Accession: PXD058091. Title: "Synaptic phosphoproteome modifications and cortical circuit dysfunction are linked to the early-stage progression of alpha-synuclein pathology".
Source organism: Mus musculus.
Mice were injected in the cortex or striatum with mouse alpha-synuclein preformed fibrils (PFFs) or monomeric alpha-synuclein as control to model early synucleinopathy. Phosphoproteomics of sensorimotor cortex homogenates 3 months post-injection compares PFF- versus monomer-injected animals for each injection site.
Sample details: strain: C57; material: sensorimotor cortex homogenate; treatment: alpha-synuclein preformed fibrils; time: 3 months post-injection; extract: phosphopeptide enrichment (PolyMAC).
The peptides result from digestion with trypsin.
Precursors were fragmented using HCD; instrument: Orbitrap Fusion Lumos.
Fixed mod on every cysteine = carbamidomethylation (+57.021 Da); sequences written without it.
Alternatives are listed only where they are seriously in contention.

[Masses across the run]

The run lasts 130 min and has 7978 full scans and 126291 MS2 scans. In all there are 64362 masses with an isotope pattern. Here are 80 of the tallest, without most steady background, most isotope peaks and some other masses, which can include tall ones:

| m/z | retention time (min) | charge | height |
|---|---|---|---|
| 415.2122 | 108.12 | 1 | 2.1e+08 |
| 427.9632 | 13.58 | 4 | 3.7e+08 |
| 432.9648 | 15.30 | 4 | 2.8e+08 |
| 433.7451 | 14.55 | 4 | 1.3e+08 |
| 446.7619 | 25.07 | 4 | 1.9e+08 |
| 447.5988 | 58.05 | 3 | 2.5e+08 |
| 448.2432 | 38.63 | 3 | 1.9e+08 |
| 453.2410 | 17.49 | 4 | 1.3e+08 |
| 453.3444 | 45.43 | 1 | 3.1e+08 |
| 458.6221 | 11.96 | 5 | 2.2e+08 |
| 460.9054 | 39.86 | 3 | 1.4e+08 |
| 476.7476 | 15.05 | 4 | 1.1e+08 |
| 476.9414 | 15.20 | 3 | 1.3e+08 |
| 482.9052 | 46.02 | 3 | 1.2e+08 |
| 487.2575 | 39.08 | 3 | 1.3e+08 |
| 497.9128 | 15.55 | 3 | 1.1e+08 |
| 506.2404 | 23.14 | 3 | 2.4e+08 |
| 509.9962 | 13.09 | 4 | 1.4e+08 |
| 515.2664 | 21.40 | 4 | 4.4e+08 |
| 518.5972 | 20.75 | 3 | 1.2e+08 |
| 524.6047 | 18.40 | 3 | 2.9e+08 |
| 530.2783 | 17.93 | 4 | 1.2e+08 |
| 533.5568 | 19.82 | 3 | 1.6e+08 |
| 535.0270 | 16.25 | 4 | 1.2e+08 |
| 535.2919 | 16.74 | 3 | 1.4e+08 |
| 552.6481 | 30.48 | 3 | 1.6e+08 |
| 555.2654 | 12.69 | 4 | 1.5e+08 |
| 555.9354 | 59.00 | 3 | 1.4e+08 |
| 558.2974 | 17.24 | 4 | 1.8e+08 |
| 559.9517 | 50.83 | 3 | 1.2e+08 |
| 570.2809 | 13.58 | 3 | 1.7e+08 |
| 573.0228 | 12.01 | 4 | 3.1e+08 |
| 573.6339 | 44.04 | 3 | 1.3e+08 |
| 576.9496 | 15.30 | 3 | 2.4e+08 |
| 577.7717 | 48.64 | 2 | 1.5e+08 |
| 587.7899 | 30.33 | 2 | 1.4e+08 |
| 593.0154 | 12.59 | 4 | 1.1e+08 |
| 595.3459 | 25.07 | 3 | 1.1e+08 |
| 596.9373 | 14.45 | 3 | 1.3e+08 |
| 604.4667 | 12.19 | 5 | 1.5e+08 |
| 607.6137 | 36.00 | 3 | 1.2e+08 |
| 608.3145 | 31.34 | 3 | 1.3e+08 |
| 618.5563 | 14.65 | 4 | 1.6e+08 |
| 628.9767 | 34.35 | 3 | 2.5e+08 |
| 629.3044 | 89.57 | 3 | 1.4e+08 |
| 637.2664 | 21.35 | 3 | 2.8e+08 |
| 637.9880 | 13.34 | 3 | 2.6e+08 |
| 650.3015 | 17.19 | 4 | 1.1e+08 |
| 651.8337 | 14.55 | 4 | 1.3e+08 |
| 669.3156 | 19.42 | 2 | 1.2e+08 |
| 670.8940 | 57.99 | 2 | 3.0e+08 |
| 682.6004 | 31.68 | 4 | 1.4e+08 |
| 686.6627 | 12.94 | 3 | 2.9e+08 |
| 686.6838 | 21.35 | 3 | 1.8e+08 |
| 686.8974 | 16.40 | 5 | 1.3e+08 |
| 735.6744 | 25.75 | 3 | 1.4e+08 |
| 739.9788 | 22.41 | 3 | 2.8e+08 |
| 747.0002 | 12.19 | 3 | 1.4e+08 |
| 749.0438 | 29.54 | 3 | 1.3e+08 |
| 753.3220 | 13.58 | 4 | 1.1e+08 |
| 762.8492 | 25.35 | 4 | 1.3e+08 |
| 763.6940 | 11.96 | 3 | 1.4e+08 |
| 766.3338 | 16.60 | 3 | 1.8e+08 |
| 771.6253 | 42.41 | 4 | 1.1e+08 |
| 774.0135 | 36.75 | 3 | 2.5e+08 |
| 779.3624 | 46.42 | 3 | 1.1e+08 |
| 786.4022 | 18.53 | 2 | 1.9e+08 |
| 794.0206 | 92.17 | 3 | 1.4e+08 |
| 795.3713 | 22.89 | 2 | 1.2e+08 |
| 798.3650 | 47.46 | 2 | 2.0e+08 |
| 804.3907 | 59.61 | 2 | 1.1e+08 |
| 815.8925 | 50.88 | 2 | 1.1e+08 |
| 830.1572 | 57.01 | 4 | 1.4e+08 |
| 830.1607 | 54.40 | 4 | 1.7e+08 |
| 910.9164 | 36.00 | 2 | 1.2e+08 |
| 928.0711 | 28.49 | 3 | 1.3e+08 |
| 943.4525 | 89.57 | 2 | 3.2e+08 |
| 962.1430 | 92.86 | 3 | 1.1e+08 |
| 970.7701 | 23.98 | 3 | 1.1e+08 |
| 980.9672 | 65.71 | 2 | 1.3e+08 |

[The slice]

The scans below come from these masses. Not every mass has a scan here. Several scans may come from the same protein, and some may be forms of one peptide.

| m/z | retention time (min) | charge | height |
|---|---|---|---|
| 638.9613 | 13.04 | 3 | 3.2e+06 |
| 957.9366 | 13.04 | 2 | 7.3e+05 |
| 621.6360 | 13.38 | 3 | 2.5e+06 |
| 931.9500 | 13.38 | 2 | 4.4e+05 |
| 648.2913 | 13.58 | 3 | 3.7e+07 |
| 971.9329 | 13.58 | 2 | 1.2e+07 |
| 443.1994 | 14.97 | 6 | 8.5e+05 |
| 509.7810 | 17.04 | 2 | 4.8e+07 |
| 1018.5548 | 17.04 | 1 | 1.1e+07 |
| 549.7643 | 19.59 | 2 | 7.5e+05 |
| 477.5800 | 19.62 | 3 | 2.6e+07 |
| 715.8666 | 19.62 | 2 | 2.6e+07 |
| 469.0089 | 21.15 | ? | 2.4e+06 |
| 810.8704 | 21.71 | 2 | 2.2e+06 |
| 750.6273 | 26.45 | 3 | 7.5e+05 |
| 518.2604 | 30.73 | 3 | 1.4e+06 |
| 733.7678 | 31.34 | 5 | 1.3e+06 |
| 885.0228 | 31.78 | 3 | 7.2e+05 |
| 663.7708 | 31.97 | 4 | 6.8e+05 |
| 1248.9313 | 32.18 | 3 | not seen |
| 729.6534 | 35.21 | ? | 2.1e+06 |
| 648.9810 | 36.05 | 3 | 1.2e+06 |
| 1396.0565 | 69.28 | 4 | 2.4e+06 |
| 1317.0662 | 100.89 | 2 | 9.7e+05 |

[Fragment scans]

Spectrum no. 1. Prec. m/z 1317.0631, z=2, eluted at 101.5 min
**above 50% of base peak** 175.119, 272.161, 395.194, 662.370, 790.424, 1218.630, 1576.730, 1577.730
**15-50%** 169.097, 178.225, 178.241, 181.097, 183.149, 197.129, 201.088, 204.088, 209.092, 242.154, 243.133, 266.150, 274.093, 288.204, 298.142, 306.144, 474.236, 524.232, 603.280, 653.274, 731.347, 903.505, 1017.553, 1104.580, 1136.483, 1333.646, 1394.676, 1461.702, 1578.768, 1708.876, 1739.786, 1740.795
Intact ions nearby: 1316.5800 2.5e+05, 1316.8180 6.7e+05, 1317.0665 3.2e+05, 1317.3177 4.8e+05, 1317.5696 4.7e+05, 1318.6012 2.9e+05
Proposed peptides: no peptide assigned

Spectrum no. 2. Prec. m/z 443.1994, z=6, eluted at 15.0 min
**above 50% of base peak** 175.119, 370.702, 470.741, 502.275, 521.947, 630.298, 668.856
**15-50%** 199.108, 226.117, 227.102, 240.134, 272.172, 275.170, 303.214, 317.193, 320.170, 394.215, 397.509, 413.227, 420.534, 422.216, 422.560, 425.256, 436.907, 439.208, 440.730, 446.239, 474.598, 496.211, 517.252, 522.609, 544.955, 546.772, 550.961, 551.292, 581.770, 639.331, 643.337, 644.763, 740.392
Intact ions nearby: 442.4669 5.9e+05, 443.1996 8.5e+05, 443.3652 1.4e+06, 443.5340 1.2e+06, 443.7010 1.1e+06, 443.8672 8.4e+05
Proposed peptides:
- CLHNTEGPHCGYCKPGFHGQAAR | 0.90
Source protein: Laminin subunit beta-2 (Lamb2, Q61292)
Peak identities: 175.119: y1 | 317.193: y3 | 502.275: y5 | 639.331: y6 | 320.170: y6++ | 422.216: y8++ | 470.741: y9++ | 439.208: int. PGFH

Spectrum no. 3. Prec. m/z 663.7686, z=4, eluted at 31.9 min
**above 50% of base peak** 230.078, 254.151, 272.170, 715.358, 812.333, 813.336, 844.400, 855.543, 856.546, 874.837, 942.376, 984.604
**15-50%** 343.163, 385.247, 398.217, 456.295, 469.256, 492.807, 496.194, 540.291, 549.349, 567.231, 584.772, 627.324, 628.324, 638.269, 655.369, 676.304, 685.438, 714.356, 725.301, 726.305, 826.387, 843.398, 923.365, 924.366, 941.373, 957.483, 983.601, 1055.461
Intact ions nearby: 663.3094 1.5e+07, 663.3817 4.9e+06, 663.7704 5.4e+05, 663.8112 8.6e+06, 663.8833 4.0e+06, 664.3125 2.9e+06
Proposed peptides:
- DMRDPAVCRPCDCDPMGSQDGGR | 0.60
- something else | 0.40
Source protein: Laminin subunit beta-2 (Lamb2, Q61292), if the peptide is right
Peak identities: 676.304: y7 | 874.837: b14++ | 923.365: b15++

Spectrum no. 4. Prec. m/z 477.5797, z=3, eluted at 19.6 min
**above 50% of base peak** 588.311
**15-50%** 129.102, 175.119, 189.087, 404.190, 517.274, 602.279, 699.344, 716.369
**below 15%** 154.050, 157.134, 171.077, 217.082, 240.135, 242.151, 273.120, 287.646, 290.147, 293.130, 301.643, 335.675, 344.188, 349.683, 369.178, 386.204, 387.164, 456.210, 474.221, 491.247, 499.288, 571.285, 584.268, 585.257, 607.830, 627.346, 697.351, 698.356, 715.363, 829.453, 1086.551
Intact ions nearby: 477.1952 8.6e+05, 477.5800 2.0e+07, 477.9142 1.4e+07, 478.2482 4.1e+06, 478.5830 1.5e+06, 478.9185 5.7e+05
Proposed peptides:
- SEKEQLQALNDR | 0.99
Source protein: Neurofilament heavy polypeptide (Nefh, P19246)
Peak identities: 175.119: y1 | 290.147: y2 | 404.190: y3 | 517.274: y4 | 588.311: y5 | 716.369: y6 | 829.453: y7 | 1086.551: y9 | 607.830: y10++ | 217.082: b2 | 474.221: b4 | 602.279: b5 | 301.643: b5++ | 715.363: b6 | 273.120: y2-NH3 | 387.164: y3-NH3 | 698.356: y6-H2O | 699.344: y6-NH3 | 349.683: y6-H2O++ | 456.210: b4-H2O | 584.268: b5-H2O | 585.257: b5-NH3 | 293.130: b5-NH3++ | 697.351: b6-H2O | 189.087: a2 | 242.151: int. QL | 386.204: int. KEQ | 499.288: int. KEQL

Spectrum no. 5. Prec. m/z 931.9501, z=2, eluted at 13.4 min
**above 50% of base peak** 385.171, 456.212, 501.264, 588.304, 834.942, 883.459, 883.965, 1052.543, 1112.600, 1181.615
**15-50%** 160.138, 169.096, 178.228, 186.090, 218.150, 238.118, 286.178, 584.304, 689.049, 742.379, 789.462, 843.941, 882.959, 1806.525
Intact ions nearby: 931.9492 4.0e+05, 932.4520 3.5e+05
Proposed peptides:
- SPAEAKS[+79.9663]PAEVKSPGEAK | 0.90
Source protein: Neurofilament heavy polypeptide (Nefh, P19246)
Peak identities: 218.150: y2 | 501.264: y5 | 588.304: y6 | 1112.600: y11 | 385.171: b4 | 456.212: b5 | 584.304: b6 | 1181.615: y12-H3PO4 | 238.118: b3-H2O | 882.959: parent-H3PO4++ | 169.096: int. PA | 883.459: parent-H3PO4++ isotope | 883.965: parent-H3PO4++ 2nd isotope

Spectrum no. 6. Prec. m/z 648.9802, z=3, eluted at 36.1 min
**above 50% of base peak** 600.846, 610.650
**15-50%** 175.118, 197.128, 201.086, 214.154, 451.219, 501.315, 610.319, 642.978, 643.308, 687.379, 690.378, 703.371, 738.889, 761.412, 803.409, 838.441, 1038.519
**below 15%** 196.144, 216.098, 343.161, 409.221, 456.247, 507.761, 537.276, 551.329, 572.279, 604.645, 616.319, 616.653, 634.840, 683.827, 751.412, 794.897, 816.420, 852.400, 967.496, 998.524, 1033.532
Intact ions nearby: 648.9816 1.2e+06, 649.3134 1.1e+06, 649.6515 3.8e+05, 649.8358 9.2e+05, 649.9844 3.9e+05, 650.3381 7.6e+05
Proposed peptides:
- QLEAHNRS[+79.9663]LEGEAAALR | 0.99
Source protein: Neurofilament heavy polypeptide (Nefh, P19246)
Peak identities: 175.118: y1 | 501.315: y5 | 687.379: y7 | 816.420: y8 | 683.827: y12++ | 852.400: y15++ | 456.247: y9-H2O++ | 998.524: y10-H3PO4 | 634.840: y12-H3PO4++ | 703.371: y13-H3PO4++ | 738.889: y14-H3PO4++ | 803.409: y15-H3PO4++ | 214.154: a2 | 616.319: parent-H3PO4+++ | 642.978: parent-H2O+++ | 643.308: parent-NH3+++ | 343.161: int. EAAA | 616.653: parent-H3PO4+++ isotope
Likely co-fragmented peptide: EEAESTLQSFR (2+), giving 409.221: y3 | 537.276: y4 | 751.412: y6 | 838.441: y7 | 1038.519: y9

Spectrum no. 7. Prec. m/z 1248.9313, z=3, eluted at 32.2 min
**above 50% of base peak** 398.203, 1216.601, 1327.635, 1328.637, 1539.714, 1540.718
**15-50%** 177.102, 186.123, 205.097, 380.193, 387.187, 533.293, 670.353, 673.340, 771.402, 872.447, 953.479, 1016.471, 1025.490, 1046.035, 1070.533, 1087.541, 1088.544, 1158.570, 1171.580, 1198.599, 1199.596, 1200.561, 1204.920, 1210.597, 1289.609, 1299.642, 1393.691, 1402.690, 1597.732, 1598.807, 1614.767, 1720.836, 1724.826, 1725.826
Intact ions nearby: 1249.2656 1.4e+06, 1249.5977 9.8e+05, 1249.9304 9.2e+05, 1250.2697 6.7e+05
Proposed peptides:
- GFQPSRPTAQQEPDGKPASS[+79.9663]PVIMASQTTHKEEK | 0.90
- GFQPSRPTAQQEPDGKPAS[+79.9663]SPVIMASQTTHKEEK | 0.10
Positional isomers that this scan does not fully resolve.
Source protein: Coatomer subunit beta' (Copb2, O55029)
Peak identities (best match): 533.293: y4 | 670.353: y5 | 771.402: y6 | 872.447: y7 | 1087.541: y9 | 1158.570: y10 | 1289.609: y11 | 1402.690: y12 | 1598.807: y14 | 1614.767: y29++ | 205.097: b2 | 673.340: b6 | 1070.533: b10 | 1198.599: b11 | 1327.635: b12 | 1539.714: b14 | 1724.826: b16 | 387.187: y3-H2O | 1200.561: y22-H2O++ | 1597.732: b30-H2O++ | 177.102: a2 | 1299.642: a12 | 186.123: int. GK | 398.203: int. PTAQ | 1088.544: y9 isotope | 1199.596: b11 isotope | 1328.637: b12 isotope | 1540.718: b14 isotope | 1725.826: b16 isotope

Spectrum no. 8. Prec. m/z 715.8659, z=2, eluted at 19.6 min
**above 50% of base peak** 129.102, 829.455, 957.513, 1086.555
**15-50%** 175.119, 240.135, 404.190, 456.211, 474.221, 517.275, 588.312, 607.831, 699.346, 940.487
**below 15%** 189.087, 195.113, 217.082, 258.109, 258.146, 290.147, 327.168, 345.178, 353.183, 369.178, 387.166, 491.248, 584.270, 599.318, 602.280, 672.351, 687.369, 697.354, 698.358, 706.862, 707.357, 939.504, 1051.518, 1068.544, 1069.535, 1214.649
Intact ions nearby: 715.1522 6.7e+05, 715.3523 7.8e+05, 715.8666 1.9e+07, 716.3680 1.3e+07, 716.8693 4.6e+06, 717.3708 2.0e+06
Same neutral mass as scan 4, at another charge and at about the same time. The peaks in common include that scan's y1, y2, y3, y4, y5, y7, y9 and y10++.
Proposed peptides:
- SEKEQLQALNDR | 0.99
Source protein: Neurofilament heavy polypeptide (Nefh, P19246)
Peak identities: 175.119: y1 | 290.147: y2 | 404.190: y3 | 517.275: y4 | 588.312: y5 | 829.455: y7 | 957.513: y8 | 1086.555: y9 | 1214.649: y10 | 607.831: y10++ | 672.351: y11++ | 217.082: b2 | 345.178: b3 | 474.221: b4 | 602.280: b5 | 387.166: y3-NH3 | 698.358: y6-H2O | 699.346: y6-NH3 | 939.504: y8-H2O | 940.487: y8-NH3 | 1068.544: y9-H2O | 1069.535: y9-NH3 | 599.318: y10-NH3++ | 327.168: b3-H2O | 456.211: b4-H2O | 584.270: b5-H2O | 697.354: b6-H2O | 189.087: a2 | 706.862: parent-H2O++ | 707.357: parent-NH3++ | 240.135: int. EK-H2O | 258.109: int. EQ | 258.146: int. EK

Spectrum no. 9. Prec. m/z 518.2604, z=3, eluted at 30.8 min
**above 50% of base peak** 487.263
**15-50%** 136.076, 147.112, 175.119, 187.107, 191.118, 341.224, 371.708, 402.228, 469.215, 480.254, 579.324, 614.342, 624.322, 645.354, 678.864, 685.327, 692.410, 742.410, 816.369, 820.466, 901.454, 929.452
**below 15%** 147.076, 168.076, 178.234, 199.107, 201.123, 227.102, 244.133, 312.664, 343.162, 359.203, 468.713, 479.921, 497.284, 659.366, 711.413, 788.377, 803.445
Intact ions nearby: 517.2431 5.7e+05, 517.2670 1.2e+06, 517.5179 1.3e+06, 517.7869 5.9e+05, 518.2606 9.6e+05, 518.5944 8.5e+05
Proposed peptides:
- DDRIQGMLHPNTR | 0.90
Source protein: Laminin subunit beta-2 (Lamb2, Q61292)
Peak identities: 175.119: y1 | 487.263: y4 | 244.133: y4++ | 624.322: y5 | 312.664: y5++ | 479.921: y12+++ | 685.327: b6 | 816.369: b7 | 929.452: b8 | 788.377: a7 | 901.454: a8 | 480.254: y12+++ isotope

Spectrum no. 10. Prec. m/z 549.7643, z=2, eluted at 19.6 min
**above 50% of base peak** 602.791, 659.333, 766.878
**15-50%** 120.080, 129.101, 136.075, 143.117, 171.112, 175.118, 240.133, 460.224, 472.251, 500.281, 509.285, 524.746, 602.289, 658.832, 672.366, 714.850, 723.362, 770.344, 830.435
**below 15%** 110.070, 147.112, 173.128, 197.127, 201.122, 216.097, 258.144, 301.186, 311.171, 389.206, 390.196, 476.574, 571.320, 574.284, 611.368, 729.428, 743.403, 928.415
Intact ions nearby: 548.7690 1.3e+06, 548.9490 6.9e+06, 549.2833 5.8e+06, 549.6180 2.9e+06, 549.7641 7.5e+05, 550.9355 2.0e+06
Proposed peptides:
- GLSATVT[+79.9663]GGQK | 0.98
Source protein: Myelin proteolipid protein (Plp1, P60202)
Peak identities: 147.112: y1 | 770.344: y7 | 928.415: y9 | 171.112: b2 | 258.144: b3 | 129.101: y1-H2O | 472.251: y5-H3PO4 | 571.320: y6-H3PO4 | 672.366: y7-H3PO4 | 743.403: y8-H3PO4 | 830.435: y9-H3PO4 | 240.133: b3-H2O | 311.171: b4-H2O | 143.117: a2

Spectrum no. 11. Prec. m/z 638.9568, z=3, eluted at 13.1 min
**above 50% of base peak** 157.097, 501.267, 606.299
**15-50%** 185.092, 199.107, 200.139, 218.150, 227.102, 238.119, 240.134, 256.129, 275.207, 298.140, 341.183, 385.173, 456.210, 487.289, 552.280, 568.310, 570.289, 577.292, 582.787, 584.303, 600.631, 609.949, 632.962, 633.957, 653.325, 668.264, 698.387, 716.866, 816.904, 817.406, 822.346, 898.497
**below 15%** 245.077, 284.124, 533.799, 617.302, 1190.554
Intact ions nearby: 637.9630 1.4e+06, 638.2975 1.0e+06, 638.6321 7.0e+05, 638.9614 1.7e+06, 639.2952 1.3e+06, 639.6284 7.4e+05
Proposed peptides:
- SPAEAKS[+79.9663]PATVKS[+79.9663]PGEAK | 0.99
Source protein: Neurofilament heavy polypeptide (Nefh, P19246)
Peak identities: 218.150: y2 | 501.267: y5 | 668.264: y6 | 582.787: y11++ | 609.949: y17+++ | 185.092: b2 | 256.129: b3 | 385.173: b4 | 456.210: b5 | 584.303: b6 | 200.139: y2-H2O | 570.289: y6-H3PO4 | 698.387: y7-H3PO4 | 898.497: y9-H3PO4 | 533.799: y11-H3PO4++ | 617.302: y12-H3PO4++ | 716.866: y14-H3PO4++ | 816.904: y16-H3PO4++ | 238.119: b3-H2O | 653.325: b7-H3PO4 | 157.097: a2 | 606.299: parent-H3PO4+++ | 284.124: int. PGE | 298.140: int. PAE | 817.406: y16-H3PO4++ isotope

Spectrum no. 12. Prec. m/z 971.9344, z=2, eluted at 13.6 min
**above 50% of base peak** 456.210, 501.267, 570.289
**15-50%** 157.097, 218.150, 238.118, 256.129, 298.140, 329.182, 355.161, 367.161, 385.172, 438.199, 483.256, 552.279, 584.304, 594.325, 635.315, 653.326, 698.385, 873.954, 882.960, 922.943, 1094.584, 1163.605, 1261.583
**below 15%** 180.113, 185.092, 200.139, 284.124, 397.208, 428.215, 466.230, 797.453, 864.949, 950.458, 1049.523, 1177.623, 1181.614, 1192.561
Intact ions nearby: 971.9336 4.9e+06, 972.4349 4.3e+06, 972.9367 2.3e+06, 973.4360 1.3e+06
Relative to scan 5, this peptide measures about 79.97 Da heavier. Recurring here: that scan's b4, b5, b6, y2 and y5. Shifted by that mass: scan 5's y11 to 1192.561.
Proposed peptides:
- SPAEAKS[+79.9663]PAEVKS[+79.9663]PGEAK | 0.99
Source protein: Neurofilament heavy polypeptide (Nefh, P19246)
Peak identities: 218.150: y2 | 501.267: y5 | 1192.561: y11 | 185.092: b2 | 256.129: b3 | 385.172: b4 | 456.210: b5 | 584.304: b6 | 200.139: y2-H2O | 329.182: y3-H2O | 483.256: y5-H2O | 570.289: y6-H3PO4 | 698.385: y7-H3PO4 | 797.453: y8-H3PO4 | 1094.584: y11-H3PO4 | 1261.583: y12-H3PO4 | 238.118: b3-H2O | 367.161: b4-H2O | 438.199: b5-H2O | 653.326: b7-H3PO4 | 950.458: b10-H3PO4 | 1049.523: b11-H3PO4 | 1177.623: b12-H3PO4 | 157.097: a2 | 428.215: a5 | 922.943: parent-H3PO4++ | 284.124: int. PGE | 298.140: int. PAE | 355.161: int. PGEA | 397.208: int. PAEV

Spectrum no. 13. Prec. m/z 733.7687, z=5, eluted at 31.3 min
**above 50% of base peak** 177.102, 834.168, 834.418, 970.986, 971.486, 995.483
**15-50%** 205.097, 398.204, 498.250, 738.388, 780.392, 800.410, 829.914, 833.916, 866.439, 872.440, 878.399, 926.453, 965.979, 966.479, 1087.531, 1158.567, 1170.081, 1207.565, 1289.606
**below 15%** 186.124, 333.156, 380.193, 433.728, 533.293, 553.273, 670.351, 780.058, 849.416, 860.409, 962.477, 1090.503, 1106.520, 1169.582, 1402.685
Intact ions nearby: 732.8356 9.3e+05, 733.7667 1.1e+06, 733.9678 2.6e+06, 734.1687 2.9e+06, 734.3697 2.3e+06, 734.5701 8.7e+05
Relative to scan 7, this peptide measures about 79.96 Da lighter. Shared peaks include that scan's b2, y4, y5, y7, y9, y10, y11 and y12.
Proposed peptides:
- GFQPSRPTAQQEPDGKPASSPVIMASQTTHKEEK | 0.90
Source protein: Coatomer subunit beta' (Copb2, O55029)
Peak identities: 533.293: y4 | 670.351: y5 | 872.440: y7 | 1087.531: y9 | 1158.567: y10 | 1289.606: y11 | 1402.685: y12 | 970.986: y18++ | 1169.582: y22++ | 780.058: y22+++ | 205.097: b2 | 333.156: b3 | 834.418: y15-H2O++ | 962.477: y18-NH3++ | 177.102: a2 | 186.124: int. GK | 398.204: int. PTAQ | 780.392: y22+++ isotope | 971.486: y18++ isotope | 1170.081: y22++ isotope

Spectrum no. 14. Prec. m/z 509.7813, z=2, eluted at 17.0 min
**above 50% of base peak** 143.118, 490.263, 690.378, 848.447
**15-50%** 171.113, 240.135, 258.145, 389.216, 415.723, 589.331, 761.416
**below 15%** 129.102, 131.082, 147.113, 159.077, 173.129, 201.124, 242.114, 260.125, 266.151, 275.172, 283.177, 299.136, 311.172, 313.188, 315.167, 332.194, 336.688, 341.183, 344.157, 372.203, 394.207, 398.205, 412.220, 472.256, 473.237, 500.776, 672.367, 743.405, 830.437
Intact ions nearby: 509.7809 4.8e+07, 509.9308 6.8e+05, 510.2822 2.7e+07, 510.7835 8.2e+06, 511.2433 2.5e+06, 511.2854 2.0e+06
Against scan 10, this peptide measures about 79.97 Da lighter. Shared peaks include scan 10's b2, b3 and y1. Moved by the same mass: scan 10's y7 to 690.378, y9 to 848.447.
Proposed peptides:
- GLSATVTGGQK | 0.99
Source protein: Myelin proteolipid protein (Plp1, P60202)
Peak identities: 147.113: y1 | 275.172: y2 | 332.194: y3 | 389.216: y4 | 490.263: y5 | 589.331: y6 | 690.378: y7 | 761.416: y8 | 848.447: y9 | 171.113: b2 | 258.145: b3 | 129.102: y1-H2O | 315.167: y3-NH3 | 472.256: y5-H2O | 473.237: y5-NH3 | 672.367: y7-H2O | 336.688: y7-H2O++ | 743.405: y8-H2O | 372.203: y8-H2O++ | 830.437: y9-H2O | 415.723: y9-H2O++ | 240.135: b3-H2O | 311.172: b4-H2O | 412.220: b5-H2O | 143.118: a2 | 500.776: parent-H2O++ | 131.082: int. SA-CO | 159.077: int. SA | 173.129: int. LS-CO | 201.124: int. LS | 242.114: int. SAT-H2O | 260.125: int. SAT | 344.157: int. TGGQ

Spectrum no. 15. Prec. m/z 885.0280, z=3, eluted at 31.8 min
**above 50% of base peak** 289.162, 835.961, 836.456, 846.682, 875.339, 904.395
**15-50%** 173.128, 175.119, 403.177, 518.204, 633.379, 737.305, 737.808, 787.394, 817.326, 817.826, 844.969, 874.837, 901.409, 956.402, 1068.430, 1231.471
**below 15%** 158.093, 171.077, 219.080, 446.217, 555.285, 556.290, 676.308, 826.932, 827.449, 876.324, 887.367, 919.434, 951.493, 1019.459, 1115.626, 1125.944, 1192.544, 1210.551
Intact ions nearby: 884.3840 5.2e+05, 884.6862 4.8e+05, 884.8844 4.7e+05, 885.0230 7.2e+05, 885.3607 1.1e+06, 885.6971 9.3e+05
Proposed peptides:
- DMRDPAVCRPCDCDPMGSQDGGR isolated at M+1 | 0.90
Source protein: Laminin subunit beta-2 (Lamb2, Q61292)
Peak identities: 175.119: y1 | 289.162: y3 | 676.308: y7 | 904.395: y9 | 403.177: b3 | 518.204: b4 | 737.305: b12++ | 817.326: b13++ | 874.837: b14++ | 158.093: y1-NH3 | 887.367: y9-NH3 | 219.080: a2 | 737.808: b12++ isotope | 817.826: b13++ isotope | 875.339: b14++ isotope

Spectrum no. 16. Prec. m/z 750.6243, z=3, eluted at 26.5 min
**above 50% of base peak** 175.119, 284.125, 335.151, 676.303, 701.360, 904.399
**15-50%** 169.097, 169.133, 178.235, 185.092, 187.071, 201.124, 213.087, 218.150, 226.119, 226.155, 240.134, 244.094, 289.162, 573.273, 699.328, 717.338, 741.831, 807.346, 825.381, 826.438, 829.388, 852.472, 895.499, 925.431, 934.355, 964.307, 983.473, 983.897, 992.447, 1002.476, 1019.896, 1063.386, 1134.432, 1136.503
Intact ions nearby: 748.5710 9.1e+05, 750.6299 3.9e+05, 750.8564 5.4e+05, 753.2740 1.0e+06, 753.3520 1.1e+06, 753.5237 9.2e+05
Proposed peptides:
- DPAVCRPCDCDPMGSQDGGR | 0.90
Source protein: Laminin subunit beta-2 (Lamb2, Q61292)
Peak identities: 175.119: y1 | 289.162: y3 | 676.303: y7 | 807.346: y8 | 904.399: y9 | 934.355: y16++ | 983.897: y17++ | 213.087: b2 | 284.125: b3 | 699.328: b6 | 185.092: a2 | 169.097: int. PA | 244.094: int. QD

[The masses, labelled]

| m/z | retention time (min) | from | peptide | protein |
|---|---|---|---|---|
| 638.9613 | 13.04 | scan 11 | SPAEAKS[+79.9663]PATVKS[+79.9663]PGEAK | Nefh |
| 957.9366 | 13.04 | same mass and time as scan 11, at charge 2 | SPAEAKS[+79.9663]PATVKS[+79.9663]PGEAK | Nefh |
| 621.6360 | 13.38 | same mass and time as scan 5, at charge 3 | SPAEAKS[+79.9663]PAEVKSPGEAK | Nefh |
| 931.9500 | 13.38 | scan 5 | SPAEAKS[+79.9663]PAEVKSPGEAK | Nefh |
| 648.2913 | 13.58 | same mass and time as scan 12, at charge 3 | SPAEAKS[+79.9663]PAEVKS[+79.9663]PGEAK | Nefh |
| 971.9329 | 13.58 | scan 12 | SPAEAKS[+79.9663]PAEVKS[+79.9663]PGEAK | Nefh |
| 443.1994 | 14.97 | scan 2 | CLHNTEGPHCGYCKPGFHGQAAR | Lamb2 |
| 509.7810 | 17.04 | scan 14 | GLSATVTGGQK | Plp1 |
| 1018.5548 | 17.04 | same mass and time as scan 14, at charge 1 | GLSATVTGGQK | Plp1 |
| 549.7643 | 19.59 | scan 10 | GLSATVT[+79.9663]GGQK | Plp1 |
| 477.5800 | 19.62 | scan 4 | SEKEQLQALNDR | Nefh |
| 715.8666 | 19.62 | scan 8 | SEKEQLQALNDR | Nefh |
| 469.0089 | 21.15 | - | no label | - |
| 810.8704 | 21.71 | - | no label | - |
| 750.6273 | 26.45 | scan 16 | DPAVCRPCDCDPMGSQDGGR | Lamb2 |
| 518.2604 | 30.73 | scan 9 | DDRIQGMLHPNTR | Lamb2 |
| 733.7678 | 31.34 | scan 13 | GFQPSRPTAQQEPDGKPASSPVIMASQTTHKEEK | Copb2 |
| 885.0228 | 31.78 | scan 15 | DMRDPAVCRPCDCDPMGSQDGGR isolated at M+1 | Lamb2 |
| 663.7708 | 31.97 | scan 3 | DMRDPAVCRPCDCDPMGSQDGGR (uncertain) | Lamb2, if the peptide is right |
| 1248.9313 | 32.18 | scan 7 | GFQPSRPTAQQEPDGKPASS[+79.9663]PVIMASQTTHKEEK (site uncertain) | Copb2 |
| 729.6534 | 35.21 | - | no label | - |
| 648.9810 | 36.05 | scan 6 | QLEAHNRS[+79.9663]LEGEAAALR | Nefh |
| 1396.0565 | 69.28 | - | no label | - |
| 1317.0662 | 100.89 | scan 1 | no label | - |

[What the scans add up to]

- Scans 2, 9, 15 and 16: 4 peptides of Laminin subunit beta-2 (Lamb2, Q61292). These scans cover residues 403-425, 664-676 and 1011-1033 of its 1799 residues. Scan 3 may belong here too.
- Scans 4, 5, 6, 8, 11 and 12: 4 peptides of Neurofilament heavy polypeptide (Nefh, P19246). These scans cover residues 94-105, 115-131, 631-648 and 667-684 of its 1090 residues.